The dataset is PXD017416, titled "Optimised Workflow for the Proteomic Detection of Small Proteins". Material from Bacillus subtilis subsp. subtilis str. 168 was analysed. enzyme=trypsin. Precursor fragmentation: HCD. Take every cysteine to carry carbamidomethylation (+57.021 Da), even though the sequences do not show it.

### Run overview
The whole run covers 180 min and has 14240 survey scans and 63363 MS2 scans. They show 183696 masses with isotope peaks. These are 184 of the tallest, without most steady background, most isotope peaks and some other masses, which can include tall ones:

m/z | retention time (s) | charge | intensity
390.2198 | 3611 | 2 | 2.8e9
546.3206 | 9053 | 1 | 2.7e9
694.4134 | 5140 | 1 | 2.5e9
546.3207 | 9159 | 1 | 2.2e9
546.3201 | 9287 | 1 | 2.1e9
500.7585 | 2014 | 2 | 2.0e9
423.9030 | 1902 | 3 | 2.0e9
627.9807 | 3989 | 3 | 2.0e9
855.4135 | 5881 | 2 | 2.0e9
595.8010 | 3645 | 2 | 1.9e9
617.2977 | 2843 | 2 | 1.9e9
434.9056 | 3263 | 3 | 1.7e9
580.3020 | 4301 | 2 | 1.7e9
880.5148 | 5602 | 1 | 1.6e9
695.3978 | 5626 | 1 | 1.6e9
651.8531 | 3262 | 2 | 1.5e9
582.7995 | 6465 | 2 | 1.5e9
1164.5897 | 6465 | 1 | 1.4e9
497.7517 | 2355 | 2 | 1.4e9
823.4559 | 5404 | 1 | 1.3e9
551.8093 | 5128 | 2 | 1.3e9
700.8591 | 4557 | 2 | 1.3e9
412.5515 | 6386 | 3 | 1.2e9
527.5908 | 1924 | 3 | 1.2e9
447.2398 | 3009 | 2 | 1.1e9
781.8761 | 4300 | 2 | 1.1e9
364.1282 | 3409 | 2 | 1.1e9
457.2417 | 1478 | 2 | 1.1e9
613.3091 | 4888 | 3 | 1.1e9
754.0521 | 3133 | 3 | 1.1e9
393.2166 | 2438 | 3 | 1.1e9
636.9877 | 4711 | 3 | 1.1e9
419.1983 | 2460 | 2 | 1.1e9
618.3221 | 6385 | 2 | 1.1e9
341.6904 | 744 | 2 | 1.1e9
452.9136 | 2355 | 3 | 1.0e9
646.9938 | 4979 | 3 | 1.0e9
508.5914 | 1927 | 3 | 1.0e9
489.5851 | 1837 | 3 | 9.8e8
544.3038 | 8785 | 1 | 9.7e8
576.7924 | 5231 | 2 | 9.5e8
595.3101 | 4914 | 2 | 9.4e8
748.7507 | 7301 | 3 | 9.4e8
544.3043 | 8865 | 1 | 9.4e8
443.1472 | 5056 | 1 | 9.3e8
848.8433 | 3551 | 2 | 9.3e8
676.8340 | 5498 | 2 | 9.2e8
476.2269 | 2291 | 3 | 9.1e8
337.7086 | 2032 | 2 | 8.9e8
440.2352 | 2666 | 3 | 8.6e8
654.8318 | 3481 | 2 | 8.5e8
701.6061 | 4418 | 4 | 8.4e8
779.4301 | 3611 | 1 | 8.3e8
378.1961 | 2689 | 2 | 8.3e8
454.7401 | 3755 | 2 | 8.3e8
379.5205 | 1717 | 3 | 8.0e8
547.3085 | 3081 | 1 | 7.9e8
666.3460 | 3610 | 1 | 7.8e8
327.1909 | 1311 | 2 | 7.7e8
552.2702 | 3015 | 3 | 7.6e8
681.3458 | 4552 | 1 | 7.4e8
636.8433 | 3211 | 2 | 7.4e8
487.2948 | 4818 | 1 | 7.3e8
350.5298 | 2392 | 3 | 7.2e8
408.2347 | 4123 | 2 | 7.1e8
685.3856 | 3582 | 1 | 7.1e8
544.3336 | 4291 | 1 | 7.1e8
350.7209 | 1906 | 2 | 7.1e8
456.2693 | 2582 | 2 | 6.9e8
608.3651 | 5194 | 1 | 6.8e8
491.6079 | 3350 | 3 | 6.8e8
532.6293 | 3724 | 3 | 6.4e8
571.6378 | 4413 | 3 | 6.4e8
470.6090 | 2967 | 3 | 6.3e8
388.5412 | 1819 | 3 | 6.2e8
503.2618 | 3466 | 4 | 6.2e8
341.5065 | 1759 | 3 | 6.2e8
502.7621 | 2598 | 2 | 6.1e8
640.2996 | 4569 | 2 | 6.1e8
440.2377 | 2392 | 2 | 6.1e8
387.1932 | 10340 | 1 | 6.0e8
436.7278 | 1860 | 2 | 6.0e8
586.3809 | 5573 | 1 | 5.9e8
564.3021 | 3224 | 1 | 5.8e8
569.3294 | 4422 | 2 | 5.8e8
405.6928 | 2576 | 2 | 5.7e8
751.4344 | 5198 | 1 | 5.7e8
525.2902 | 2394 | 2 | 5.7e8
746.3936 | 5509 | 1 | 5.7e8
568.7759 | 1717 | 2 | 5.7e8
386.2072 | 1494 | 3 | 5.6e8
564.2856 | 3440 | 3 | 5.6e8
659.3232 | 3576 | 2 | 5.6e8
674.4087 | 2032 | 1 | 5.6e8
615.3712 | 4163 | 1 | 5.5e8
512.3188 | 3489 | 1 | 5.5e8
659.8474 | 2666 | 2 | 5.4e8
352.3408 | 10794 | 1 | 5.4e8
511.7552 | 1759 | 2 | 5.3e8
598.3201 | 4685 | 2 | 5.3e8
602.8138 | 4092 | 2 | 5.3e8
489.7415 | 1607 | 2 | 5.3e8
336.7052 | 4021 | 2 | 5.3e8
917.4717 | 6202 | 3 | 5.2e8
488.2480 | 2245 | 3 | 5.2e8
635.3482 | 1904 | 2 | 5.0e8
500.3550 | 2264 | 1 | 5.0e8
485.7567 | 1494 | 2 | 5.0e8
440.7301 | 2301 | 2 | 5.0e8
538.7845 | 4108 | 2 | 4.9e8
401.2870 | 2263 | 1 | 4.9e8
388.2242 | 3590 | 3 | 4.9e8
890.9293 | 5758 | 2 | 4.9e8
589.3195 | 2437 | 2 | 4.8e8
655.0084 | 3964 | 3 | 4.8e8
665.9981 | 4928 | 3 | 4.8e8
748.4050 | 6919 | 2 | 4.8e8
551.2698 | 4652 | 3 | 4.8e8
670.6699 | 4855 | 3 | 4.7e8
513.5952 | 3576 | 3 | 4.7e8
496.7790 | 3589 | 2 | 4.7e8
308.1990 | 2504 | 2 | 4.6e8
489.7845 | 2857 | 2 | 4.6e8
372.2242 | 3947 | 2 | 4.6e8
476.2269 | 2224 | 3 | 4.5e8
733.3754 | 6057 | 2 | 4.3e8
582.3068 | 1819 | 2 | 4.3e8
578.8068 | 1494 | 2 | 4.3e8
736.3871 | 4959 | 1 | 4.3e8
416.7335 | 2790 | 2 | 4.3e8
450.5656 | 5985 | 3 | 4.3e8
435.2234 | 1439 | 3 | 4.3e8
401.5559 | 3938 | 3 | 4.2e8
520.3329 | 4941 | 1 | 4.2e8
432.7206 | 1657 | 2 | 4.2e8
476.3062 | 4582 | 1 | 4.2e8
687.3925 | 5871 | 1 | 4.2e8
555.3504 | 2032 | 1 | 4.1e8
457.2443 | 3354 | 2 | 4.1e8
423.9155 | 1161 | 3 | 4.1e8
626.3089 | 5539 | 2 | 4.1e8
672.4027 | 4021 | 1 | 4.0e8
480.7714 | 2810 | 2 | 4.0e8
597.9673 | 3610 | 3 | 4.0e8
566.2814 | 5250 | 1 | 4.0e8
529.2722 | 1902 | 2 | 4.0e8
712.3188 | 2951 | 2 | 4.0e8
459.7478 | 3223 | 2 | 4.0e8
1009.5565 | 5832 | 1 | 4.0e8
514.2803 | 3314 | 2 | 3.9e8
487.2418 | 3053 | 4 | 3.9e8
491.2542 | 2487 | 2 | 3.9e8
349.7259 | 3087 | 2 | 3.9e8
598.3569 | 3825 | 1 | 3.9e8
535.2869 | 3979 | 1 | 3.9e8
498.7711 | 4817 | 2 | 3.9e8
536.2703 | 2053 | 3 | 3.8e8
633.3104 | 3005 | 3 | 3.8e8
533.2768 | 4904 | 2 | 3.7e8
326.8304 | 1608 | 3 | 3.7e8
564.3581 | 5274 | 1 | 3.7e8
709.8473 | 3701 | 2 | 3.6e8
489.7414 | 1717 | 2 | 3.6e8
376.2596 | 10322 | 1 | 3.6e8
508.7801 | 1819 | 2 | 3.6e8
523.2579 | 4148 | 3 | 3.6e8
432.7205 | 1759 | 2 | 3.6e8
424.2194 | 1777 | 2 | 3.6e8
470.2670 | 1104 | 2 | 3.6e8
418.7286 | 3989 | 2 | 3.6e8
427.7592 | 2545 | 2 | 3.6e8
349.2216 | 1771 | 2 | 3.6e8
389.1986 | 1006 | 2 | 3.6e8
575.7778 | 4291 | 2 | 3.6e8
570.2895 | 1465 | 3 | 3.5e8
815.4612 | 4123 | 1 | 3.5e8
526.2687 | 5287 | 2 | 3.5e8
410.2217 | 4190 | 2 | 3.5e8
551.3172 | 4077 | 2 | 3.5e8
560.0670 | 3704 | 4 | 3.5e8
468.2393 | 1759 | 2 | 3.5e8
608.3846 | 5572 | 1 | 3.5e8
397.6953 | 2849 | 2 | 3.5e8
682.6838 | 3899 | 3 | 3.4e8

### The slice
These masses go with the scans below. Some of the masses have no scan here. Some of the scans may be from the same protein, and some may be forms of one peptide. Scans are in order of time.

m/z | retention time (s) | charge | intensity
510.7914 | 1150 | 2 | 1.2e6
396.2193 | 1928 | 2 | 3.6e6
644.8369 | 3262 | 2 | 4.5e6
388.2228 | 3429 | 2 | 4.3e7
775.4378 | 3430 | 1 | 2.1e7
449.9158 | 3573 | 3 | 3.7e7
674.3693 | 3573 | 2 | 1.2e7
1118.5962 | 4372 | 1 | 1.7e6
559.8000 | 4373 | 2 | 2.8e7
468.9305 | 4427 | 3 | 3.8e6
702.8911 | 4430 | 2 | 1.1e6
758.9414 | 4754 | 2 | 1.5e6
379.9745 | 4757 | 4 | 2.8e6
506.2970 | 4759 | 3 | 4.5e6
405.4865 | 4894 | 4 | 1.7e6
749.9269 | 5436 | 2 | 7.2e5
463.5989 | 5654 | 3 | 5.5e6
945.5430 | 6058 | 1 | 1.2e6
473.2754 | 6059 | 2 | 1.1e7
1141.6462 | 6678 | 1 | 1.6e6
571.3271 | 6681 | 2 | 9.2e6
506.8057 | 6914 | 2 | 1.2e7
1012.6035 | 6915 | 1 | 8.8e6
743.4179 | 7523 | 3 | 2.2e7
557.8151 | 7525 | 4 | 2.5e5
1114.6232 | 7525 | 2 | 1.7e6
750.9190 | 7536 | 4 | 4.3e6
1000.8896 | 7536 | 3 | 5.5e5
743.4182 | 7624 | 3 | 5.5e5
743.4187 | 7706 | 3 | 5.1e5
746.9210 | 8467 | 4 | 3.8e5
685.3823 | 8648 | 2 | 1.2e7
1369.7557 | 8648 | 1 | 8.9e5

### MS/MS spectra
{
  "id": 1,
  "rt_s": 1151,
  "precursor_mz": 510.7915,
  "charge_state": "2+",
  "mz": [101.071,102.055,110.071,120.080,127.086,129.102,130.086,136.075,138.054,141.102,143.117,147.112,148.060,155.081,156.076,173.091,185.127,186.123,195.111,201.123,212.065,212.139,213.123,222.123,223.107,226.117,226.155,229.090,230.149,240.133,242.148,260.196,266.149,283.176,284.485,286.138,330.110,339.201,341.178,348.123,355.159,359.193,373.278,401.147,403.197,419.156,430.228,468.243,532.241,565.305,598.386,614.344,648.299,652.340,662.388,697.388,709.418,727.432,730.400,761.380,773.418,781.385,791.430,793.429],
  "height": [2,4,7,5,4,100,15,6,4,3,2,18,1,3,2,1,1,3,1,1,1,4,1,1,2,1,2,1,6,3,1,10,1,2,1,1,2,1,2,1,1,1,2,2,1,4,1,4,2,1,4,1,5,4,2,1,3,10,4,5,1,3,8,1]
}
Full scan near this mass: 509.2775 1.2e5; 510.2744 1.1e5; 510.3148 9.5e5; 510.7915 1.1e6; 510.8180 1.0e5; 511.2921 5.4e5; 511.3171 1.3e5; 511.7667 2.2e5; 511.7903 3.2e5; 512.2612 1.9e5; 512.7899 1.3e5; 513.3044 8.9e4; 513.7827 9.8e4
Peaks accounted for: 102.055 -> immonium E; 129.102 -> y1-H2O; 130.086 -> y1-NH3; 147.112 -> y1; 212.139 -> b2-H2O; 213.123 -> b2-NH3; 230.149 -> b2; 260.196 -> y2; 330.110 -> internal-EM(ox)A-H2O; 341.178 -> b3-H2O; 348.123 -> internal-EM(ox)A; 359.193 -> b3; 373.278 -> y3; 403.197 -> internal-M(ox)AAI; 419.156 -> internal-EM(ox)AA; 598.386 -> y6-CH4SO; 648.299 -> b6; 662.388 -> y6; 697.388 -> b7-CH4SO; 727.432 -> y7-CH4SO; 761.380 -> b7; 773.418 -> y7-H2O; 791.430 -> y7
Interpretation: TKEM(ox)AAILK
ID confidence: 0.99

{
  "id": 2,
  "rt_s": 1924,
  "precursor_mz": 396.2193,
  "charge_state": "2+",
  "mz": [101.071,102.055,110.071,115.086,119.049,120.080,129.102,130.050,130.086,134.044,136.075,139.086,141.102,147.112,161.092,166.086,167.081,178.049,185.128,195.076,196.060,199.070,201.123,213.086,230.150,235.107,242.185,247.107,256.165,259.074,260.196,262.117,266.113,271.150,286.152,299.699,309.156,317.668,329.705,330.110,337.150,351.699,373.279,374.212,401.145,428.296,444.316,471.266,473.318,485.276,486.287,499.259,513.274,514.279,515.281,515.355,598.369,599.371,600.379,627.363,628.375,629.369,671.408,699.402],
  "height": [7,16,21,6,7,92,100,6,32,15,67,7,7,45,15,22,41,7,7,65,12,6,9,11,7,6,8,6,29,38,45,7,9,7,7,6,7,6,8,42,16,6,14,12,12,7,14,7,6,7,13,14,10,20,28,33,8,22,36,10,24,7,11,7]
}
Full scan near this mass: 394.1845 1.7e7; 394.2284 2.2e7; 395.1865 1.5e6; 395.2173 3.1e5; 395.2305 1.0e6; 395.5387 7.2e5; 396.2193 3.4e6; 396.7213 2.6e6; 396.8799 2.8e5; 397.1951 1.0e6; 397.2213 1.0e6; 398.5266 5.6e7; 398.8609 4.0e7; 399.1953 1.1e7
Compared with scan 1, this peptide measures about 229.14 Da lighter. Recurring here: that scan's y1, y2 and y3.
Peaks accounted for: 102.055 -> a1; 129.102 -> y1-H2O; 130.086 -> y1-NH3; 147.112 -> y1; 213.086 -> b2-CH4SO; 242.185 -> y2-H2O; 256.165 -> internal-AAI; 259.074 -> b2-H2O; 260.196 -> y2; 330.110 -> b3-H2O; 373.279 -> y3; 401.145 -> b4-H2O; 444.316 -> y4; 515.355 -> y5
Interpretation: EM(ox)AAILK
ID confidence: 0.99

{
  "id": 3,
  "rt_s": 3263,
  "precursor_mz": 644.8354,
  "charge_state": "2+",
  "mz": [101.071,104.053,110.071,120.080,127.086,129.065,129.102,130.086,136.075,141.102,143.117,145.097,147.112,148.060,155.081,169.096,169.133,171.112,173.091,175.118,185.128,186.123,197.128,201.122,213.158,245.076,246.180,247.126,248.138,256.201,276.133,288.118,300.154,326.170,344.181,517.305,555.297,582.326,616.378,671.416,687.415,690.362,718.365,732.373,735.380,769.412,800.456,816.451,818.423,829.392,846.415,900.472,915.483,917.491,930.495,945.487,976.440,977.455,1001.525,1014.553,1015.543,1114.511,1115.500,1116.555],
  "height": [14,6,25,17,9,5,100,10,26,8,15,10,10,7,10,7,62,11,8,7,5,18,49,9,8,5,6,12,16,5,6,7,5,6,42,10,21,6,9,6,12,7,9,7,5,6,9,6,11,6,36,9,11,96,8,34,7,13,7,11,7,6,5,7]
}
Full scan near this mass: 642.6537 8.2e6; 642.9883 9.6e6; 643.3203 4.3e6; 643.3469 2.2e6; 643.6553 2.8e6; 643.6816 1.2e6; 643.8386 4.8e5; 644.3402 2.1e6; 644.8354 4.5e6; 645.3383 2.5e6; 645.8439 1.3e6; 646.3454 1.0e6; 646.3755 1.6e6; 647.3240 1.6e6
Peaks accounted for: 145.097 -> a2; 155.081 -> b2-H2O; 173.091 -> b2; 175.118 -> y1; 288.118 -> b3; 517.305 -> y5; 616.378 -> y6; 687.415 -> y7; 816.451 -> y8; 930.495 -> y9; 1001.525 -> y10; 1116.555 -> y11
Interpretation: TADANEAVALSAR
ID confidence: 0.90

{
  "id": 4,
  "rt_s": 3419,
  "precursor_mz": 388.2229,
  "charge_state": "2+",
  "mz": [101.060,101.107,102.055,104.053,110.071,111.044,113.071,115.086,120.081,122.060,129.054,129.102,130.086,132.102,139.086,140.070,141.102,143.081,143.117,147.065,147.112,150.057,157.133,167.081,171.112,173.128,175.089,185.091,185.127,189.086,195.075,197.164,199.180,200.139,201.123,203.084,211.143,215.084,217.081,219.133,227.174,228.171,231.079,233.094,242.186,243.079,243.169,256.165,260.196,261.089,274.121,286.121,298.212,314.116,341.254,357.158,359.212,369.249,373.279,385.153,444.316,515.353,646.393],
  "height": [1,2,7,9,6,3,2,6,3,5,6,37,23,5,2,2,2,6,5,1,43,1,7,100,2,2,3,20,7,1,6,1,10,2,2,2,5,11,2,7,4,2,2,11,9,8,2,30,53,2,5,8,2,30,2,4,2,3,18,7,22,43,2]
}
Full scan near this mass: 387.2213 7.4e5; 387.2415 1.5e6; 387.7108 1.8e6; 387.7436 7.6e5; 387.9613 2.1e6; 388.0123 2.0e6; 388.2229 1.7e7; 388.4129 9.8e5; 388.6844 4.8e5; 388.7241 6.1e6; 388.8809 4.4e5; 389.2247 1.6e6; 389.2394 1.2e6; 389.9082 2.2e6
Against scan 2, the neutral mass is about 15.99 Da lighter. Shared peaks include scan 2's y1, y2, y3, y4 and y5.
Peaks accounted for: 101.107 -> immonium K; 102.055 -> a1; 104.053 -> immonium M; 115.086 -> internal-AA-CO; 129.102 -> y1-H2O; 130.086 -> y1-NH3; 143.081 -> internal-AA; 147.112 -> y1; 157.133 -> internal-AI-CO; 175.089 -> internal-MA-CO; 185.127 -> internal-AI; 199.180 -> internal-IL-CO; 203.084 -> internal-MA; 227.174 -> internal-IL; 233.094 -> a2; 242.186 -> y2-H2O; 243.079 -> b2-H2O; 243.169 -> y2-NH3; 256.165 -> internal-AAI; 260.196 -> y2; 261.089 -> b2; 274.121 -> internal-MAA; 298.212 -> internal-AIL; 314.116 -> b3-H2O; 369.249 -> internal-AAIL; 373.279 -> y3; 385.153 -> b4-H2O; 444.316 -> y4; 515.353 -> y5; 646.393 -> y6
Interpretation: EMAAILK
ID confidence: 0.99

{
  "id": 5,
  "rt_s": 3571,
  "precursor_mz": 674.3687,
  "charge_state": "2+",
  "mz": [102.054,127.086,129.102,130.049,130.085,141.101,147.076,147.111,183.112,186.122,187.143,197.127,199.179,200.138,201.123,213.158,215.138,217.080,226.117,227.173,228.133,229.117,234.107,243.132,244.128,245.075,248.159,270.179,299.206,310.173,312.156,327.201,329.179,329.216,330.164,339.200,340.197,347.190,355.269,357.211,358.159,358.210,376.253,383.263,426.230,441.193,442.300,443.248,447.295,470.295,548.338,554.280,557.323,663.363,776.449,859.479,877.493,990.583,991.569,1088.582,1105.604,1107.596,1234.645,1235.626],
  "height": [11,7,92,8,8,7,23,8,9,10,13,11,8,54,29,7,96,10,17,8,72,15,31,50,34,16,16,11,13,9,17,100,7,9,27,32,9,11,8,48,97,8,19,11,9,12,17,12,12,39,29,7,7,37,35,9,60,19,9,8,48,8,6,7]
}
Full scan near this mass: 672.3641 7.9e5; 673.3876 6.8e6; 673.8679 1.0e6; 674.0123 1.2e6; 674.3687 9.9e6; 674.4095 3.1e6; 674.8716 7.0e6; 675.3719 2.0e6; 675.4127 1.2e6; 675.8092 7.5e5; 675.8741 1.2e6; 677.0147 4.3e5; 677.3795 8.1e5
Peaks accounted for: 102.054 -> immonium E; 129.102 -> y1-H2O; 130.085 -> y1-NH3; 147.111 -> y1; 215.138 -> a2; 243.132 -> b2; 248.159 -> y2; 330.164 -> a3; 358.159 -> b3; 376.253 -> y3; 443.248 -> internal-DLTL; 447.295 -> y4; 548.338 -> y5; 554.280 -> b5-H2O; 663.363 -> y6; 776.449 -> y7; 859.479 -> y8-H2O; 877.493 -> y8; 990.583 -> y9; 1088.582 -> y10-NH3; 1105.604 -> y10; 1234.645 -> y11
Interpretation: LEDLTLDTAKTK
ID confidence: 0.99

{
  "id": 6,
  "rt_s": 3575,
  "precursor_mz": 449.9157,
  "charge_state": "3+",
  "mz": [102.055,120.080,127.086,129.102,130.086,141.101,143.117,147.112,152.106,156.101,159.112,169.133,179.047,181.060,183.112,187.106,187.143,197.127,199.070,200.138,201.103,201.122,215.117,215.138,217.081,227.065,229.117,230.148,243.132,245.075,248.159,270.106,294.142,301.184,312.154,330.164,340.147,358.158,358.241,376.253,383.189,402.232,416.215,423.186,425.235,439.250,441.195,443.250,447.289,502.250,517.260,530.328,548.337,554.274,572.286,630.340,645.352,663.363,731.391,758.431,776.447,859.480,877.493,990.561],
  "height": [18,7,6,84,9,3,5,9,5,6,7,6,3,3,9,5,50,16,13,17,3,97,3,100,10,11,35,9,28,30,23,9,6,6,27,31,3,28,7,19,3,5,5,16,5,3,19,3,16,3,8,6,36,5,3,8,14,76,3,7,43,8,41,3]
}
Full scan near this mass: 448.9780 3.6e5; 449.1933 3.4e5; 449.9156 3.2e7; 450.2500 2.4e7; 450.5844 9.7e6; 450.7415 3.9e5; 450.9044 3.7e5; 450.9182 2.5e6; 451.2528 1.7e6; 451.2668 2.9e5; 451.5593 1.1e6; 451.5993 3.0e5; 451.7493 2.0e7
The same neutral mass as scan 5, at another charge and at about the same time. Recurring here: that scan's y1, y2, y3, y4, y5, y6, y7 and y8.
Peaks accounted for: 102.055 -> immonium E; 129.102 -> y1-H2O; 130.086 -> y1-NH3; 147.112 -> y1; 199.070 -> internal-DT-H2O; 200.138 -> internal-AK; 201.122 -> internal-DL-CO; 215.138 -> a2; 217.081 -> internal-DT; 227.065 -> internal-ED-H2O; 229.117 -> internal-DL; 230.148 -> y2-H2O; 243.132 -> b2; 245.075 -> internal-ED; 248.159 -> y2; 301.184 -> internal-TAK; 330.164 -> a3; 340.147 -> b3-H2O; 358.158 -> b3; 358.241 -> y3-H2O; 376.253 -> y3; 402.232 -> internal-TAKT; 439.250 -> y8++; 443.250 -> internal-DLTL; 447.289 -> y4; 530.328 -> y5-H2O; 548.337 -> y5; 554.274 -> b5-H2O; 572.286 -> b5; 645.352 -> y6-H2O; 663.363 -> y6; 758.431 -> y7-H2O; 776.447 -> y7; 859.480 -> y8-H2O; 877.493 -> y8
Interpretation: LEDLTLDTAKTK
ID confidence: 0.99

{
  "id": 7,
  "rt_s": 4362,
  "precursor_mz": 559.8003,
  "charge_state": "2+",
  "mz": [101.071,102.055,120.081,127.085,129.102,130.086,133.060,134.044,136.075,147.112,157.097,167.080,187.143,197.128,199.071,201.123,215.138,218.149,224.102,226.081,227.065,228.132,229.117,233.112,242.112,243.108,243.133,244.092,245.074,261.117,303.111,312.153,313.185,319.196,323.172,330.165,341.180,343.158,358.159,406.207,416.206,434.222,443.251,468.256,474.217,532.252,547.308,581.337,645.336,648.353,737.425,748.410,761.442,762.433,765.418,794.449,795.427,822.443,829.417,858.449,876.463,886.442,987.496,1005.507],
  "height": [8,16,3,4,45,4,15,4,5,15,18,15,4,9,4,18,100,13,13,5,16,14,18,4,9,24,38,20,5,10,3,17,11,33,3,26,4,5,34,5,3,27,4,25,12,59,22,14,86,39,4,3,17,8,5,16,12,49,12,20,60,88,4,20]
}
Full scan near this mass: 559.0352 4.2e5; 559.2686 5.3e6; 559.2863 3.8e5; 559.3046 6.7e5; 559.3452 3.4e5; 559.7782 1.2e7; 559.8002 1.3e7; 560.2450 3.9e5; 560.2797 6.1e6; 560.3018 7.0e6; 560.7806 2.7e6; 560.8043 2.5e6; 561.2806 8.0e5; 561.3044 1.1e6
Against scan 5, the neutral mass is about 229.14 Da lighter. Recurring here: scan 5's b2, b3 and y1. Shifted by that mass: that scan's y5 to 319.196 (y3 here), y6 to 434.222 (y4 here), y7 to 547.308 (y5 here), y8 to 648.353 (y6 here), y9 to 761.442 (y7 here).
Peaks accounted for: 102.055 -> immonium E; 129.102 -> y1-H2O; 130.086 -> y1-NH3; 147.112 -> y1; 201.123 -> y2-NH3; 215.138 -> a2; 218.149 -> y2; 227.065 -> internal-ED-H2O; 229.117 -> internal-DL; 243.133 -> b2; 245.074 -> internal-ED; 319.196 -> y3; 330.165 -> a3; 358.159 -> b3; 434.222 -> y4; 443.251 -> internal-DLTL; 547.308 -> y5; 648.353 -> y6; 761.442 -> y7; 858.449 -> y8-H2O; 876.463 -> y8; 987.496 -> y9-H2O; 1005.507 -> y9
Interpretation: LEDLTLDTAK
ID confidence: 0.99

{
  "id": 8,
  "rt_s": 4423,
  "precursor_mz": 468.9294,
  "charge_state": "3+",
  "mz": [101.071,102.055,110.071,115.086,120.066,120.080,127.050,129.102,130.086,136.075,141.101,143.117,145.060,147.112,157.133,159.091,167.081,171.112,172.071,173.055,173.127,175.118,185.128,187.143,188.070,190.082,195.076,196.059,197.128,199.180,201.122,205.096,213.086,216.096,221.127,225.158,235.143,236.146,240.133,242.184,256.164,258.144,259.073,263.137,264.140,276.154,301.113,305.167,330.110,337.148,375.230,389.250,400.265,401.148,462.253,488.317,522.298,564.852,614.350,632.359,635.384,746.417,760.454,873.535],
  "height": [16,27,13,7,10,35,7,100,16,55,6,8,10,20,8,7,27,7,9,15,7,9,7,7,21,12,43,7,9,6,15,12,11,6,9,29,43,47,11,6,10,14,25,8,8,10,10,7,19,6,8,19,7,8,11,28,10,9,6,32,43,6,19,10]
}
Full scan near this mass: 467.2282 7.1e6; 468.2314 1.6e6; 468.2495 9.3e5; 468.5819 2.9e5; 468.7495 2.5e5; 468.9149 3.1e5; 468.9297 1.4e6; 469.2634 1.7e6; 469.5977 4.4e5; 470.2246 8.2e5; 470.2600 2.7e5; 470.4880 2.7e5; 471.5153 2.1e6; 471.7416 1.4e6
Peaks accounted for: 102.055 -> a1; 129.102 -> y1-H2O; 130.086 -> y1-NH3; 147.112 -> y1; 213.086 -> b2-CH4SO; 256.164 -> internal-AAI; 258.144 -> y2-H2O; 259.073 -> b2-H2O; 276.154 -> y2; 330.110 -> b3-H2O; 401.148 -> b4-H2O; 462.253 -> y4; 564.852 -> y11++; 614.350 -> y6-H2O; 632.359 -> y6; 760.454 -> y7; 873.535 -> y8
Interpretation: EM(ox)AAILKGLSVEK
ID confidence: 0.99

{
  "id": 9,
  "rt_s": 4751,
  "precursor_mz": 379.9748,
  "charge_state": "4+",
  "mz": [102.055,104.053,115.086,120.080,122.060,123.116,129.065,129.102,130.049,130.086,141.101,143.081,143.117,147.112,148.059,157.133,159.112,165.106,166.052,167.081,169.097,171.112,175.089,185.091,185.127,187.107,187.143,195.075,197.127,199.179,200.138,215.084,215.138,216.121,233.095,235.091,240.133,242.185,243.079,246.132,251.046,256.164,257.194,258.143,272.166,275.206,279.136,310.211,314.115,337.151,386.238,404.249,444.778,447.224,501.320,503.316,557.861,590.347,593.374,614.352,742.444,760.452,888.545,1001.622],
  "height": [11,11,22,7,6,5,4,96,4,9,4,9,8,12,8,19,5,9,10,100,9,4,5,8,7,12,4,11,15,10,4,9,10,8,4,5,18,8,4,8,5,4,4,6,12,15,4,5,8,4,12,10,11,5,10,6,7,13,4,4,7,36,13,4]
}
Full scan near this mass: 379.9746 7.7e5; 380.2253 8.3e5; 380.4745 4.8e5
Peaks accounted for: 102.055 -> a1; 104.053 -> immonium M; 129.102 -> y1-H2O; 130.086 -> y1-NH3; 147.112 -> y1; 233.095 -> a2; 240.133 -> internal-GLS-H2O; 243.079 -> b2-H2O; 256.164 -> internal-AAI; 257.194 -> y2-H2O; 258.143 -> internal-GLS; 275.206 -> y2; 314.115 -> b3-H2O; 386.238 -> y3-H2O; 404.249 -> y3; 444.778 -> y8++; 501.320 -> y9++; 503.316 -> y4; 557.861 -> y10++; 590.347 -> y5; 593.374 -> y11++; 742.444 -> y7-H2O; 760.452 -> y7; 888.545 -> y8; 1001.622 -> y9
Interpretation: EMAAILKGLSVEKK
ID confidence: 0.99

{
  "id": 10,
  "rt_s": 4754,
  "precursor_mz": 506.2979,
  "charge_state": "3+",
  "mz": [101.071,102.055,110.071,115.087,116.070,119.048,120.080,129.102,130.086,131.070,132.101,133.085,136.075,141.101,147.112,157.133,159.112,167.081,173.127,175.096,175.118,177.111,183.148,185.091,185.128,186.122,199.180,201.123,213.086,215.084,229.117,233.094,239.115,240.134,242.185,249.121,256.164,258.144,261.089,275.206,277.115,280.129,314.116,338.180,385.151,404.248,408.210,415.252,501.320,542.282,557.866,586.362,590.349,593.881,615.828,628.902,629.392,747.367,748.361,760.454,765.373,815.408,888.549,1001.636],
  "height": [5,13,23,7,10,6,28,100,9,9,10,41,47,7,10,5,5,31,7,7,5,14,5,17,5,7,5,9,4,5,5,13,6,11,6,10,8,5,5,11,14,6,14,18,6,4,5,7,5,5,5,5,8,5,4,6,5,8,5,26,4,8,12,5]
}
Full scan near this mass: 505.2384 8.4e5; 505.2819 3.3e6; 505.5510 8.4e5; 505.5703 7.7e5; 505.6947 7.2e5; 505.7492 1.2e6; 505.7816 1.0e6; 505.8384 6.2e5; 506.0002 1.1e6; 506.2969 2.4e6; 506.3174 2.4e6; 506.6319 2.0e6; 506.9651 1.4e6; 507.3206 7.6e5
The same neutral mass as scan 9, in a different charge state and at about the same time. Shared peaks include that scan's y2, y3, y5, y7, y8, y9, y9++ and y10++.
Peaks accounted for: 102.055 -> a1; 129.102 -> y1-H2O; 130.086 -> y1-NH3; 147.112 -> y1; 233.094 -> a2; 240.134 -> internal-GLS-H2O; 256.164 -> internal-AAI; 258.144 -> internal-GLS; 261.089 -> b2; 275.206 -> y2; 314.116 -> b3-H2O; 385.151 -> b4-H2O; 404.248 -> y3; 501.320 -> y9++; 557.866 -> y10++; 590.349 -> y5; 628.902 -> y12++; 760.454 -> y7; 888.549 -> y8; 1001.636 -> y9
Interpretation: EMAAILKGLSVEKK
ID confidence: 0.99

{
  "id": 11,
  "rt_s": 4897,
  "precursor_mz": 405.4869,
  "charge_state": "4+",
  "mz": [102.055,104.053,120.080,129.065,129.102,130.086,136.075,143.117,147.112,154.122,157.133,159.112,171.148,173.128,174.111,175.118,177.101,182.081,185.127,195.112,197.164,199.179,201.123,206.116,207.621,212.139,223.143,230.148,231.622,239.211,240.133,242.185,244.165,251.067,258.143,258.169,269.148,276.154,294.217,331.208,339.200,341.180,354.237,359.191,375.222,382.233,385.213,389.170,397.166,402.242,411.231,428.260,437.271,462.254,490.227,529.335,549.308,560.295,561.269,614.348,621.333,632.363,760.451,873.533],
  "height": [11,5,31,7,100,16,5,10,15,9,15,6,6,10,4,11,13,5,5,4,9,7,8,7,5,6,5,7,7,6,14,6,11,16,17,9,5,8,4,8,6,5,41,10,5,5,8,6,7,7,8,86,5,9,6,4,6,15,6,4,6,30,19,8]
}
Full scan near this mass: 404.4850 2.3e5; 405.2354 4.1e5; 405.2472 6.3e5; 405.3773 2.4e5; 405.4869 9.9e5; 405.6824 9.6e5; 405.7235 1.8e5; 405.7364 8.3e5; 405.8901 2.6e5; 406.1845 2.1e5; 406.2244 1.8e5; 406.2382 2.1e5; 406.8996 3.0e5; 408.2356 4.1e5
Peaks accounted for: 102.055 -> immonium E; 104.053 -> immonium M; 129.102 -> y1-H2O; 130.086 -> y1-NH3; 147.112 -> y1; 212.139 -> b2-H2O; 230.148 -> b2; 258.143 -> y2-H2O; 276.154 -> y2; 341.180 -> b3-H2O; 359.191 -> b3; 375.222 -> y3; 437.271 -> y8++; 462.254 -> y4; 490.227 -> b4; 529.335 -> y10++; 561.269 -> b5; 614.348 -> y6-H2O; 632.363 -> y6; 760.451 -> y7; 873.533 -> y8
Interpretation: TKEMAAILKGLSVEK isolated at M+1
ID confidence: 0.99

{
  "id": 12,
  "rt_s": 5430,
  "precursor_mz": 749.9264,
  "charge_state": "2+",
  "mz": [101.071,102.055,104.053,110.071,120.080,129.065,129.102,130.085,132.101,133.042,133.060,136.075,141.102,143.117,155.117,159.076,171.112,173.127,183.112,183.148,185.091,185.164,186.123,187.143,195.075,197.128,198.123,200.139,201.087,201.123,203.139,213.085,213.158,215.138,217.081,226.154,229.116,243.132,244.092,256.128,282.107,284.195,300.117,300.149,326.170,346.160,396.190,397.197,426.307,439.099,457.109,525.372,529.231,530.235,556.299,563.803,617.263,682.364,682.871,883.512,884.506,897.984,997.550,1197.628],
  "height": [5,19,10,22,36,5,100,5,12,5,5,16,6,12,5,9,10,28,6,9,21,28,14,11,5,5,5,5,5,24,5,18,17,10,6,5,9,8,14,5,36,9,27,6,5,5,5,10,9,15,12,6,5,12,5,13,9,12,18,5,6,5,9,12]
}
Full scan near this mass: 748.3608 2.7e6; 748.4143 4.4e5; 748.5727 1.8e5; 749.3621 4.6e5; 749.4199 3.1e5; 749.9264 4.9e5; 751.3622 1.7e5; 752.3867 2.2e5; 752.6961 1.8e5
Peaks accounted for: 102.055 -> immonium E; 132.101 -> y1; 183.112 -> b2-NH3; 200.139 -> b2; 203.139 -> y2; 284.195 -> y3-H2O; 426.307 -> b4; 525.372 -> b5; 563.803 -> b11++; 883.512 -> b9; 997.550 -> b10; 1197.628 -> b12
Interpretation: KALIVTADANEAVAL
ID confidence: 0.90

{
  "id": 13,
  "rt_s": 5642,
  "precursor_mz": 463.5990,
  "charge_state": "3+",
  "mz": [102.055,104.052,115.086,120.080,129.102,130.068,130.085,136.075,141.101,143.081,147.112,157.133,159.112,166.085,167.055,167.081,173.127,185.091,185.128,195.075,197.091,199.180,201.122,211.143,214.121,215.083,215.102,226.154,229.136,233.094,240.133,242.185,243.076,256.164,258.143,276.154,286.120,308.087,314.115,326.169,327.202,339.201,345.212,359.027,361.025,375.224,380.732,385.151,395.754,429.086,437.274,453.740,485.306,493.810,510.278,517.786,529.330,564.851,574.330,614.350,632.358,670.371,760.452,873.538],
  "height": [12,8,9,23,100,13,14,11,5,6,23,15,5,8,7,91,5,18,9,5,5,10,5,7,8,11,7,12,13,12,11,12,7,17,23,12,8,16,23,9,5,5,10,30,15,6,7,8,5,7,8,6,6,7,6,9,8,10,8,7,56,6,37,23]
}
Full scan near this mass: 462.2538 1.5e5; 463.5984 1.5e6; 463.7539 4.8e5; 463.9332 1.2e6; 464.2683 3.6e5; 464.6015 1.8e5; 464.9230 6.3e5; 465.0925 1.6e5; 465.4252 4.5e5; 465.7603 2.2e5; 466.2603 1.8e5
Against scan 8, this peptide measures about 15.99 Da lighter. Recurring here: that scan's y1, y2, y6, y7, y8 and y11++.
Peaks accounted for: 102.055 -> a1; 104.052 -> immonium M; 129.102 -> y1-H2O; 130.068 -> y2-NH3++; 130.085 -> y1-NH3; 147.112 -> y1; 233.094 -> a2; 243.076 -> b2-H2O; 256.164 -> internal-AAI; 258.143 -> y2-H2O; 276.154 -> y2; 314.115 -> b3-H2O; 375.224 -> y3; 380.732 -> y7++; 385.151 -> b4-H2O; 437.274 -> y8++; 485.306 -> y9-NH3++; 493.810 -> y9++; 529.330 -> y10++; 564.851 -> y11++; 614.350 -> y6-H2O; 632.358 -> y6; 760.452 -> y7; 873.538 -> y8
Interpretation: EMAAILKGLSVEK
ID confidence: 0.99

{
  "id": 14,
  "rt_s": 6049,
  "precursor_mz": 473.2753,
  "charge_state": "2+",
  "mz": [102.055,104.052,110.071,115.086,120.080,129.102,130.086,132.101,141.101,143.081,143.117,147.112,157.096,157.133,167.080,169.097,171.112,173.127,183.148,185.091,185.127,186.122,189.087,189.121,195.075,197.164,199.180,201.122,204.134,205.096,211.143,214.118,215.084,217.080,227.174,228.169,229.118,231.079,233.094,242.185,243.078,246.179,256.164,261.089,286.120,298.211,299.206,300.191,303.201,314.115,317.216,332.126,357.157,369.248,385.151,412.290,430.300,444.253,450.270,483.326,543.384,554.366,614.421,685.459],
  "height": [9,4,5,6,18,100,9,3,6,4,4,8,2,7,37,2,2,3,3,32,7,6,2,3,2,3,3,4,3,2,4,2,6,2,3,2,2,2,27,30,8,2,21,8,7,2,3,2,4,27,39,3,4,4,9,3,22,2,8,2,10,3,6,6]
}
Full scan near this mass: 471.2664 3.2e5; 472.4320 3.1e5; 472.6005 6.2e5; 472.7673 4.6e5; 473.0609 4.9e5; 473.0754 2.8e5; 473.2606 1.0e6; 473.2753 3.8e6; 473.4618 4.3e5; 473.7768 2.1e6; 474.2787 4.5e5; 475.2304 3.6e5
Relative to scan 4, this peptide measures about 170.10 Da heavier. Shared peaks include that scan's b2. Shifted by that mass: scan 4's y1 to 317.216 (y3 here), y2 to 430.300 (y4 here), y3 to 543.384 (y5 here), y4 to 614.421 (y6 here), y5 to 685.459 (y7 here).
Peaks accounted for: 102.055 -> a1; 104.052 -> immonium M; 132.101 -> y1; 171.112 -> y2-H2O; 189.121 -> y2; 233.094 -> a2; 243.078 -> b2-H2O; 256.164 -> internal-AAI; 261.089 -> b2; 298.211 -> internal-AIL; 299.206 -> y3-H2O; 300.191 -> y3-NH3; 314.115 -> b3-H2O; 317.216 -> y3; 332.126 -> b3; 369.248 -> internal-AAIL; 385.151 -> b4-H2O; 412.290 -> y4-H2O; 430.300 -> y4; 543.384 -> y5; 614.421 -> y6; 685.459 -> y7
Interpretation: EMAAILKGL
ID confidence: 0.99

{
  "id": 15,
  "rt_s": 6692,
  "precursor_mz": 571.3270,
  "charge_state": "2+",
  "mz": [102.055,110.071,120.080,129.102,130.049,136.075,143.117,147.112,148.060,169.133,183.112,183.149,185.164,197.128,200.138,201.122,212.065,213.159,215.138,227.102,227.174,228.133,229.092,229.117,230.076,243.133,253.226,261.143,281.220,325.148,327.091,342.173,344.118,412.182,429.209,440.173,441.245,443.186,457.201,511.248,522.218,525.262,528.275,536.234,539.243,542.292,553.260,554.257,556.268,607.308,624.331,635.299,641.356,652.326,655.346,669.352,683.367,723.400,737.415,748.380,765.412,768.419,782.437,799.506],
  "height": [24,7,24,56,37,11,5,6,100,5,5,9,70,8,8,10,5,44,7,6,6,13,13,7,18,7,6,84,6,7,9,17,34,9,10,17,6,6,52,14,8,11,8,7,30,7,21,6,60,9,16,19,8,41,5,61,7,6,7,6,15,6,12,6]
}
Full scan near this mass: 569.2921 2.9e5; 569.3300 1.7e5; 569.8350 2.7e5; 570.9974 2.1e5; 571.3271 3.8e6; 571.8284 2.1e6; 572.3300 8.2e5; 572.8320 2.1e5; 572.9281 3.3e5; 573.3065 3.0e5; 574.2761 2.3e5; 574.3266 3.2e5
Peaks accounted for: 102.055 -> immonium E; 130.049 -> y1-H2O; 148.060 -> y1; 185.164 -> a2; 200.138 -> internal-NI-CO; 201.122 -> internal-ID-CO; 213.159 -> b2; 227.174 -> internal-II; 228.133 -> internal-NI; 229.092 -> internal-NN; 229.117 -> internal-ID; 230.076 -> internal-DN; 243.133 -> y2-H2O; 261.143 -> y2; 342.173 -> internal-NNI; 344.118 -> internal-DNN; 457.201 -> internal-IDNN; 528.275 -> a5; 539.243 -> b5-NH3; 556.268 -> b5; 641.356 -> a6; 652.326 -> b6-NH3; 669.352 -> b6; 765.412 -> b7-NH3; 782.437 -> b7
Interpretation: VIDNNIIVLE
ID confidence: 0.99

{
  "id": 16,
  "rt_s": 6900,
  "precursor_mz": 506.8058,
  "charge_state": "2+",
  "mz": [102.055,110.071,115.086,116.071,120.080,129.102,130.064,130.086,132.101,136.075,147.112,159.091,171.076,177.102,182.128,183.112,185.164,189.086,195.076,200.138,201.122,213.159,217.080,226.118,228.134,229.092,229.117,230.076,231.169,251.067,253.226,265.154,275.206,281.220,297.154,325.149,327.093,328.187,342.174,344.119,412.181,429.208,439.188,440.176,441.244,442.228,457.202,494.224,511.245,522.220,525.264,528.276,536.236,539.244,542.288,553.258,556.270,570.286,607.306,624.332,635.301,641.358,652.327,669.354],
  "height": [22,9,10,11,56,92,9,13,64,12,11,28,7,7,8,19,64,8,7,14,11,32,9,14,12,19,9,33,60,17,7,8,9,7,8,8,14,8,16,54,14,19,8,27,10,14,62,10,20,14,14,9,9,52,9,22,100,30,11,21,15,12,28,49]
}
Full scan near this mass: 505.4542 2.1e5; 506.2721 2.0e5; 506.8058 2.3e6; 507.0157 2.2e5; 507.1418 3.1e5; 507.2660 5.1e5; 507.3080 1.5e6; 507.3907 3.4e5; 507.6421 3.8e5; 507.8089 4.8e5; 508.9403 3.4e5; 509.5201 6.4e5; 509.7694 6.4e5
Relative to scan 15, the neutral mass is about 129.04 Da lighter. Shared peaks include that scan's b2, b5 and b6. Moved by the same mass: that scan's y2 to 132.101 (y1 here).
Peaks accounted for: 132.101 -> y1; 185.164 -> a2; 213.159 -> b2; 231.169 -> y2; 328.187 -> b3; 342.174 -> internal-NNI; 344.119 -> internal-DNN; 442.228 -> b4; 457.202 -> internal-IDNN; 528.276 -> a5; 539.244 -> b5-NH3; 556.270 -> b5; 641.358 -> a6; 652.327 -> b6-NH3; 669.354 -> b6
Interpretation: VIDNNIIVL
ID confidence: 0.99

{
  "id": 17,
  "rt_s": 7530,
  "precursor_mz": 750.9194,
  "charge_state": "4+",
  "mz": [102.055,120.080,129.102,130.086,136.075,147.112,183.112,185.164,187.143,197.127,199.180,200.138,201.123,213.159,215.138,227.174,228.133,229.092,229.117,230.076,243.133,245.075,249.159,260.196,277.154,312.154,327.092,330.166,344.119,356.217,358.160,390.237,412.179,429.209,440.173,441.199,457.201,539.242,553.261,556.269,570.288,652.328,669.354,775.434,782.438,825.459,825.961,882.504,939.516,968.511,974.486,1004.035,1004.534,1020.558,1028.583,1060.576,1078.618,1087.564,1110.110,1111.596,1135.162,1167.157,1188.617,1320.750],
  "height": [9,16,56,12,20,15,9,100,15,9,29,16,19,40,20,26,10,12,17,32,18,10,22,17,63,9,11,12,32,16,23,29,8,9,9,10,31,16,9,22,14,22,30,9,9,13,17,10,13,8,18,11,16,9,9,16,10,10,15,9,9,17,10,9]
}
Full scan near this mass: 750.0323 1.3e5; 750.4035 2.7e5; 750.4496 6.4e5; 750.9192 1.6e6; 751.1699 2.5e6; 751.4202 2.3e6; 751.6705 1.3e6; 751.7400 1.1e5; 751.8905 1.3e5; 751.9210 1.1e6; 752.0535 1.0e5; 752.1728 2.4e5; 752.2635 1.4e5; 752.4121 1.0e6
Against scan 15, this peptide measures about 1859.01 Da heavier. Shared peaks include scan 15's b2, b5, b6 and b7.
Peaks accounted for: 102.055 -> immonium E; 129.102 -> y1-H2O; 130.086 -> y1-NH3; 147.112 -> y1; 185.164 -> a2; 187.143 -> y3++; 213.159 -> b2; 260.196 -> y2; 312.154 -> internal-DLT-H2O; 330.166 -> internal-DLT; 344.119 -> internal-DNN; 358.160 -> internal-LED; 457.201 -> internal-IDNN; 539.242 -> b5-NH3; 556.269 -> b5; 652.328 -> b6-NH3; 669.354 -> b6; 782.438 -> b7; 825.459 -> y15++; 825.961 -> y15++ isotope; 939.516 -> y17++; 1004.035 -> y18++; 1004.534 -> y18++ isotope; 1028.583 -> y19-CH4SO++; 1060.576 -> y19++; 1110.110 -> y20++; 1320.750 -> y12
Interpretation: VIDNNIIVLEDLTLDTAKTKEM(ox)AAILK
ID confidence: 0.99

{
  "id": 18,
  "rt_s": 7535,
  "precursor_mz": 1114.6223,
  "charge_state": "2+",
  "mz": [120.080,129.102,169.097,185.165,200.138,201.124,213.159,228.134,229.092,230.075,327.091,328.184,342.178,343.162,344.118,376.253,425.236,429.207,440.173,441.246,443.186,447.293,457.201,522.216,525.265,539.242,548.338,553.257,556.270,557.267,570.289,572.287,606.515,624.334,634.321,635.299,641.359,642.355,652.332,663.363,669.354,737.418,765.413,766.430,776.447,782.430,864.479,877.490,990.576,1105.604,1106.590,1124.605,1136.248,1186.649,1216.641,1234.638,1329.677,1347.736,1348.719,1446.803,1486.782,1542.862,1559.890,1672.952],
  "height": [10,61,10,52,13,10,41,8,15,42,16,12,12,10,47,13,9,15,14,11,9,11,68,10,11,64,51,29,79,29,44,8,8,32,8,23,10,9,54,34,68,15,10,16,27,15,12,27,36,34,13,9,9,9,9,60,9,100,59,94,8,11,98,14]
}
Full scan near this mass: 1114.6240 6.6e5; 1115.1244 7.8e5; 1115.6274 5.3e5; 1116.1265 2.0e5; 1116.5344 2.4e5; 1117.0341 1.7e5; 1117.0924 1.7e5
Relative to scan 6, this peptide measures about 880.50 Da heavier. Shared peaks include scan 6's y3, y4, y5, y6, y7 and y8.
Peaks accounted for: 129.102 -> y1-H2O; 185.165 -> a2; 200.138 -> internal-AK; 213.159 -> b2; 228.134 -> internal-NI; 229.092 -> internal-NN; 230.075 -> internal-DN; 328.184 -> b3; 342.178 -> internal-NNI; 343.162 -> internal-IDN; 344.118 -> internal-DNN; 376.253 -> y3; 447.293 -> y4; 457.201 -> internal-IDNN; 539.242 -> b5-NH3; 548.338 -> y5; 556.270 -> b5; 641.359 -> a6; 652.332 -> b6-NH3; 663.363 -> y6; 669.354 -> b6; 765.413 -> b7-NH3; 776.447 -> y7; 782.430 -> b7; 864.479 -> b8-NH3; 877.490 -> y8; 990.576 -> y9; 1105.604 -> y10; 1106.590 -> b10-NH3; 1216.641 -> y11-H2O; 1234.638 -> y11; 1347.736 -> y12; 1446.803 -> y13; 1542.862 -> y14-NH3; 1559.890 -> y14; 1672.952 -> y15
Interpretation: VIDNNIIVLEDLTLDTAKTK
ID confidence: 0.99

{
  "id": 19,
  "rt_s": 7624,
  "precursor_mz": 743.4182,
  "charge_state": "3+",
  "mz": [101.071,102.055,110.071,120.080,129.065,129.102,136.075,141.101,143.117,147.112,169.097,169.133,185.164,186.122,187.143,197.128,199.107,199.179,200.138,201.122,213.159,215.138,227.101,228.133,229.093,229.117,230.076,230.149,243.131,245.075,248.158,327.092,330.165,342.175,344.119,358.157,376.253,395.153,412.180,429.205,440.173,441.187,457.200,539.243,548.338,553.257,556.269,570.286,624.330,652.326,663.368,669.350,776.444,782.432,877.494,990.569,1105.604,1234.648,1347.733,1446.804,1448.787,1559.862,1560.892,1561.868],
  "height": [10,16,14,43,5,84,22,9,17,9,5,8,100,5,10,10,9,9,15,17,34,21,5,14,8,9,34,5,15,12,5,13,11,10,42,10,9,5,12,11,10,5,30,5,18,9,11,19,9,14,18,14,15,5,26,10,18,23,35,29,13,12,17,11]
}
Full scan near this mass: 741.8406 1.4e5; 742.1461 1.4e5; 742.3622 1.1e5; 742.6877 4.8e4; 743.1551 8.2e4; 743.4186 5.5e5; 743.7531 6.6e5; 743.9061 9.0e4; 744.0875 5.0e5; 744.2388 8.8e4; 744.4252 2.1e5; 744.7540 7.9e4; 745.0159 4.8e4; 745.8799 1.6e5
Same neutral mass as scan 18, at another charge. Shared peaks include that scan's y7, y8, y9, y10, y11, y12, y13 and y14.
Peaks accounted for: 102.055 -> immonium E; 129.102 -> y1-H2O; 147.112 -> y1; 185.164 -> a2; 213.159 -> b2; 230.149 -> y2-H2O; 248.158 -> y2; 330.165 -> internal-DLT; 342.175 -> internal-NNI; 344.119 -> internal-DNN; 358.157 -> internal-LED; 376.253 -> y3; 457.200 -> internal-IDNN; 539.243 -> b5-NH3; 548.338 -> y5; 556.269 -> b5; 652.326 -> b6-NH3; 663.368 -> y6; 669.350 -> b6; 776.444 -> y7; 782.432 -> b7; 877.494 -> y8; 990.569 -> y9; 1105.604 -> y10; 1234.648 -> y11; 1347.733 -> y12; 1446.804 -> y13; 1559.862 -> y14
Interpretation: VIDNNIIVLEDLTLDTAKTK
ID confidence: 0.99

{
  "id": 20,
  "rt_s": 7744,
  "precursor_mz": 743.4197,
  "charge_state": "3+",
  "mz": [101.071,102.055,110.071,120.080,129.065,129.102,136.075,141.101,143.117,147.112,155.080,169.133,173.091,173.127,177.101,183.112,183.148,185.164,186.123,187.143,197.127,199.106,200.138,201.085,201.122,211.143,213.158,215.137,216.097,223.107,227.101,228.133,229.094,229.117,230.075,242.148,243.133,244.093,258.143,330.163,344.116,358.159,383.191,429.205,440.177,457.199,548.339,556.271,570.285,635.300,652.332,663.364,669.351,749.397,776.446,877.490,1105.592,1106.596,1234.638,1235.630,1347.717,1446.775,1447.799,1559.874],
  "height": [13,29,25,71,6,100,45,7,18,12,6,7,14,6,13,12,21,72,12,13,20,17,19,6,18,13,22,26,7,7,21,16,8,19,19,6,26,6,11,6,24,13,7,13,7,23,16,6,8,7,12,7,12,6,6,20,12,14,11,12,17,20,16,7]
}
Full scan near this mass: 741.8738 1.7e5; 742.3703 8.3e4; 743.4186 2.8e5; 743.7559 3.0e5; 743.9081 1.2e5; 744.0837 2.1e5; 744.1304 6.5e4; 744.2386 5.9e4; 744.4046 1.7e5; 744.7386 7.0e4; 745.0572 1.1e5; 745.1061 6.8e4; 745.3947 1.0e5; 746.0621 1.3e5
Same precursor as scan 19, but 2 min later. Recurring here: that scan's y6, y7, y8, y10, y11, y12, y13 and y14.
Peaks accounted for: 102.055 -> immonium E; 129.102 -> y1-H2O; 147.112 -> y1; 185.164 -> a2; 213.158 -> b2; 330.163 -> internal-DLT; 344.116 -> internal-DNN; 358.159 -> internal-LED; 457.199 -> internal-IDNN; 548.339 -> y5; 556.271 -> b5; 652.332 -> b6-NH3; 663.364 -> y6; 669.351 -> b6; 776.446 -> y7; 877.490 -> y8; 1105.592 -> y10; 1106.596 -> b10-NH3; 1234.638 -> y11; 1347.717 -> y12; 1446.775 -> y13; 1559.874 -> y14
Interpretation: VIDNNIIVLEDLTLDTAKTK
ID confidence: 0.99

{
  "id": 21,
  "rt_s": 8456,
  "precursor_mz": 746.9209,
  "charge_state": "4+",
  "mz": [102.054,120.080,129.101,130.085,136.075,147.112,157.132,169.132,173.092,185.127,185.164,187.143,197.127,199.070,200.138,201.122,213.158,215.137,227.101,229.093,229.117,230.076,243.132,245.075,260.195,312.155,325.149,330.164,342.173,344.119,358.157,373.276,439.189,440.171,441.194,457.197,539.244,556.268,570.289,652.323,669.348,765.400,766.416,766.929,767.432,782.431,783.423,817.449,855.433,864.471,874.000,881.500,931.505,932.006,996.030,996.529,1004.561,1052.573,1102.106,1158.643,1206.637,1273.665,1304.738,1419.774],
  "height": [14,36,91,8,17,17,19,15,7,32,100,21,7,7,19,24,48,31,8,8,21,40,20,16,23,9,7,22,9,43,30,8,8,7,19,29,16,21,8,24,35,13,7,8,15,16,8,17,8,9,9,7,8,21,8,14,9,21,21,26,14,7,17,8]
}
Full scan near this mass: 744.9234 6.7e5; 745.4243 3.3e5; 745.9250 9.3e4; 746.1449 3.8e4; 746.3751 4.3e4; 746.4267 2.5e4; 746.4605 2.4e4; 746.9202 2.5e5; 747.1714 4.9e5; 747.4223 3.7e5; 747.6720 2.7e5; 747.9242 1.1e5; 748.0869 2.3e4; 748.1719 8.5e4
Relative to scan 17, the neutral mass is about 15.99 Da lighter. Shared peaks include that scan's b2, b5, b6, b7, y1, y2 and y3++. Moved by the same mass, divided by the ion's charge: scan 17's y12 to 1304.738, y15++ to 817.449, y17++ to 931.505, y18++ to 996.030, y19++ to 1052.573.
Peaks accounted for: 102.054 -> immonium E; 129.101 -> y1-H2O; 130.085 -> y1-NH3; 147.112 -> y1; 157.132 -> internal-AI-CO; 173.092 -> internal-TA; 185.127 -> internal-AI; 185.164 -> a2; 187.143 -> y3++; 197.127 -> internal-LT-H2O; 200.138 -> internal-AK; 201.122 -> internal-ID-CO; 213.158 -> b2; 215.137 -> internal-LT; 229.093 -> internal-NN; 229.117 -> internal-ID; 230.076 -> internal-DN; 243.132 -> internal-LE; 245.075 -> internal-ED; 260.195 -> y2; 312.155 -> internal-DLT-H2O; 330.164 -> internal-DLT; 342.173 -> internal-NNI; 344.119 -> internal-DNN; 358.157 -> internal-LED; 373.276 -> y3; 457.197 -> internal-IDNN; 539.244 -> b5-NH3; 556.268 -> b5; 652.323 -> b6-NH3; 669.348 -> b6; 765.400 -> b7-NH3; 766.929 -> y14++; 782.431 -> b7; 817.449 -> y15++; 864.471 -> b8-NH3; 874.000 -> y16++; 881.500 -> b8; 931.505 -> y17++; 996.030 -> y18++; 996.529 -> y18++ isotope; 1004.561 -> y9; 1052.573 -> y19++; 1102.106 -> y20++; 1158.643 -> y21++; 1304.738 -> y12; 1419.774 -> y13
Interpretation: VIDNNIIVLEDLTLDTAKTKEMAAILK
ID confidence: 0.99

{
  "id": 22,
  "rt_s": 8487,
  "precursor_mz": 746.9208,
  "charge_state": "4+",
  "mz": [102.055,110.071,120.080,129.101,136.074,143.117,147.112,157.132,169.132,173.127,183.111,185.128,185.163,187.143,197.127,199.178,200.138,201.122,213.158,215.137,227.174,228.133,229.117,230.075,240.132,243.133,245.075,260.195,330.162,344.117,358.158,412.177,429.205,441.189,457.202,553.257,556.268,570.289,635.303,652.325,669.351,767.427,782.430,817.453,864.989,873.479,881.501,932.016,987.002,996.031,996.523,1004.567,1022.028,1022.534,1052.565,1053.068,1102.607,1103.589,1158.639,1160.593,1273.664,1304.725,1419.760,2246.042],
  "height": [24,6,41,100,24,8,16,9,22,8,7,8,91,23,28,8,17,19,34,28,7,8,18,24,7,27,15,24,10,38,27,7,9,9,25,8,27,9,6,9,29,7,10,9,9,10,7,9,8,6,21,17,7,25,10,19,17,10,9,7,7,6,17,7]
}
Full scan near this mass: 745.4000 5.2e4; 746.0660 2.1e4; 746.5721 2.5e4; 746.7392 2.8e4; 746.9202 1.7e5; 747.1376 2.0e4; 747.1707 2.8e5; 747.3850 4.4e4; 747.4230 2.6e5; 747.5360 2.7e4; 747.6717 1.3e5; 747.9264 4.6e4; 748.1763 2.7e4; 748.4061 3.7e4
The same precursor as scan 21. Recurring here: scan 21's y2, y3++, y9, y13, y15++, y18++, y19++ and y21++.
Peaks accounted for: 102.055 -> immonium E; 129.101 -> y1-H2O; 147.112 -> y1; 185.163 -> a2; 187.143 -> y3++; 213.158 -> b2; 260.195 -> y2; 330.162 -> internal-DLT; 344.117 -> internal-DNN; 358.158 -> internal-LED; 457.202 -> internal-IDNN; 556.268 -> b5; 652.325 -> b6-NH3; 669.351 -> b6; 782.430 -> b7; 817.453 -> y15++; 864.989 -> y16-H2O++; 881.501 -> b8; 996.031 -> y18++; 1004.567 -> y9; 1052.565 -> y19++; 1053.068 -> y19++ isotope; 1158.639 -> y21++; 1419.760 -> y13
Interpretation: VIDNNIIVLEDLTLDTAKTKEMAAILK
ID confidence: 0.90

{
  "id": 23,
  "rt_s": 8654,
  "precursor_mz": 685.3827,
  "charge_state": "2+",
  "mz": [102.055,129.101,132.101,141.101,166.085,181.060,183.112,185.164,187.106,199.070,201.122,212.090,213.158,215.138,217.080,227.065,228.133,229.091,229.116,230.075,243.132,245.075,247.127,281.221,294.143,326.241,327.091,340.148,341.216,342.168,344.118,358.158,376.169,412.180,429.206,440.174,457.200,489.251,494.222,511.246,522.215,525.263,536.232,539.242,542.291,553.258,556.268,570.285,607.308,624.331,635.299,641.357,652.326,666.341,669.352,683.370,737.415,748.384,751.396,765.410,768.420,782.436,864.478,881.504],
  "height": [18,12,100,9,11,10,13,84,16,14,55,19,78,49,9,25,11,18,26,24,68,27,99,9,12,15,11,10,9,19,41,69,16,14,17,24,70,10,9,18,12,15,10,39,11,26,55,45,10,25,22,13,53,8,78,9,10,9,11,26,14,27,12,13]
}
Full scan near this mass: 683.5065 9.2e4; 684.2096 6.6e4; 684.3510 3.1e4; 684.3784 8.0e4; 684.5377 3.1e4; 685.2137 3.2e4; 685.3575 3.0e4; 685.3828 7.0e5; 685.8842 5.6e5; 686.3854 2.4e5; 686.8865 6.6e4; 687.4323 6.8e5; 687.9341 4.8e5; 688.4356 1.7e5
Relative to scan 15, the neutral mass is about 228.11 Da heavier. Shared peaks include that scan's b2, b5, b6 and b7. Moved by the same mass: that scan's y1 to 376.169 (y3 here), y2 to 489.251 (y4 here).
Peaks accounted for: 102.055 -> immonium E; 132.101 -> y1; 185.164 -> a2; 213.158 -> b2; 215.138 -> internal-LE-CO; 217.080 -> internal-ED-CO; 227.065 -> internal-ED-H2O; 228.133 -> internal-NI; 229.091 -> internal-NN; 229.116 -> y2-H2O; 230.075 -> internal-DN; 243.132 -> internal-LE; 245.075 -> internal-ED; 247.127 -> y2; 326.241 -> internal-IIV; 341.216 -> internal-NII; 344.118 -> internal-DNN; 358.158 -> y3-H2O; 376.169 -> y3; 457.200 -> internal-IDNN; 489.251 -> y4; 539.242 -> b5-NH3; 556.268 -> b5; 641.357 -> a6; 652.326 -> b6-NH3; 669.352 -> b6; 765.410 -> b7-NH3; 782.436 -> b7; 864.478 -> b8-NH3; 881.504 -> b8
Interpretation: VIDNNIIVLEDL
ID confidence: 0.99

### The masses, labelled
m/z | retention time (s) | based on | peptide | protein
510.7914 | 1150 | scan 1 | TKEM(ox)AAILK | rplD
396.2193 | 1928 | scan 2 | EM(ox)AAILK | rplD
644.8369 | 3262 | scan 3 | TADANEAVALSAR | rplD
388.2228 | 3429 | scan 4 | EMAAILK | rplD
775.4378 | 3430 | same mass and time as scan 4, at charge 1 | EMAAILK | rplD
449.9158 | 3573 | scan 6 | LEDLTLDTAKTK | rplD
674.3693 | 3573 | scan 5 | LEDLTLDTAKTK | rplD
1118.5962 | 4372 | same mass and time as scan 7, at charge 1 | LEDLTLDTAK | rplD
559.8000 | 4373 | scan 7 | LEDLTLDTAK | rplD
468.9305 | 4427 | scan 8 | EM(ox)AAILKGLSVEK | rplD
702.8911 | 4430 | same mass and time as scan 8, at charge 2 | EM(ox)AAILKGLSVEK | rplD
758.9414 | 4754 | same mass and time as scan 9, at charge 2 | EMAAILKGLSVEKK | rplD
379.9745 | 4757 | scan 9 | EMAAILKGLSVEKK | rplD
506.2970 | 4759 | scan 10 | EMAAILKGLSVEKK | rplD
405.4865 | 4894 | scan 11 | TKEMAAILKGLSVEK isolated at M+1 | rplD
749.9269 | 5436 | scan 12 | KALIVTADANEAVAL | rplD
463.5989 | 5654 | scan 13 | EMAAILKGLSVEK | rplD
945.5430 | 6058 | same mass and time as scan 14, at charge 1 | EMAAILKGL | rplD
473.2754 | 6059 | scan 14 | EMAAILKGL | rplD
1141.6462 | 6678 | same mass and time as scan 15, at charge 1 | VIDNNIIVLE | rplD
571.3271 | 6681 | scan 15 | VIDNNIIVLE | rplD
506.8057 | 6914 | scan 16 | VIDNNIIVL | rplD
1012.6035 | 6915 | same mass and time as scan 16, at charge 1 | VIDNNIIVL | rplD
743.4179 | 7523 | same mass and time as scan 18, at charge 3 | VIDNNIIVLEDLTLDTAKTK | rplD
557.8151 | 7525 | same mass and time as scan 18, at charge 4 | VIDNNIIVLEDLTLDTAKTK | rplD
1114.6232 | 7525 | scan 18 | VIDNNIIVLEDLTLDTAKTK | rplD
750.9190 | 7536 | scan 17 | VIDNNIIVLEDLTLDTAKTKEM(ox)AAILK | rplD
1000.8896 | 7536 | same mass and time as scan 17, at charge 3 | VIDNNIIVLEDLTLDTAKTKEM(ox)AAILK | rplD
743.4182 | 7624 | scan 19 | VIDNNIIVLEDLTLDTAKTK | rplD
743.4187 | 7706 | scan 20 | VIDNNIIVLEDLTLDTAKTK | rplD
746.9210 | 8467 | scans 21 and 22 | VIDNNIIVLEDLTLDTAKTKEMAAILK | rplD
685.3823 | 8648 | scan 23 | VIDNNIIVLEDL | rplD
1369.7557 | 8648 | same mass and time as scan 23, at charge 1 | VIDNNIIVLEDL | rplD

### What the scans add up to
- Scans 1, 2, 3, 4, 5, 6, 7, 8, 9, 10, 11, 12, 13, 14, 15, 16, 17, 18, 19, 20, 21, 22 and 23: 15 peptides of Large ribosomal subunit protein uL4 (rplD, P42921). These scans cover residues 118-168 of its 207 residues.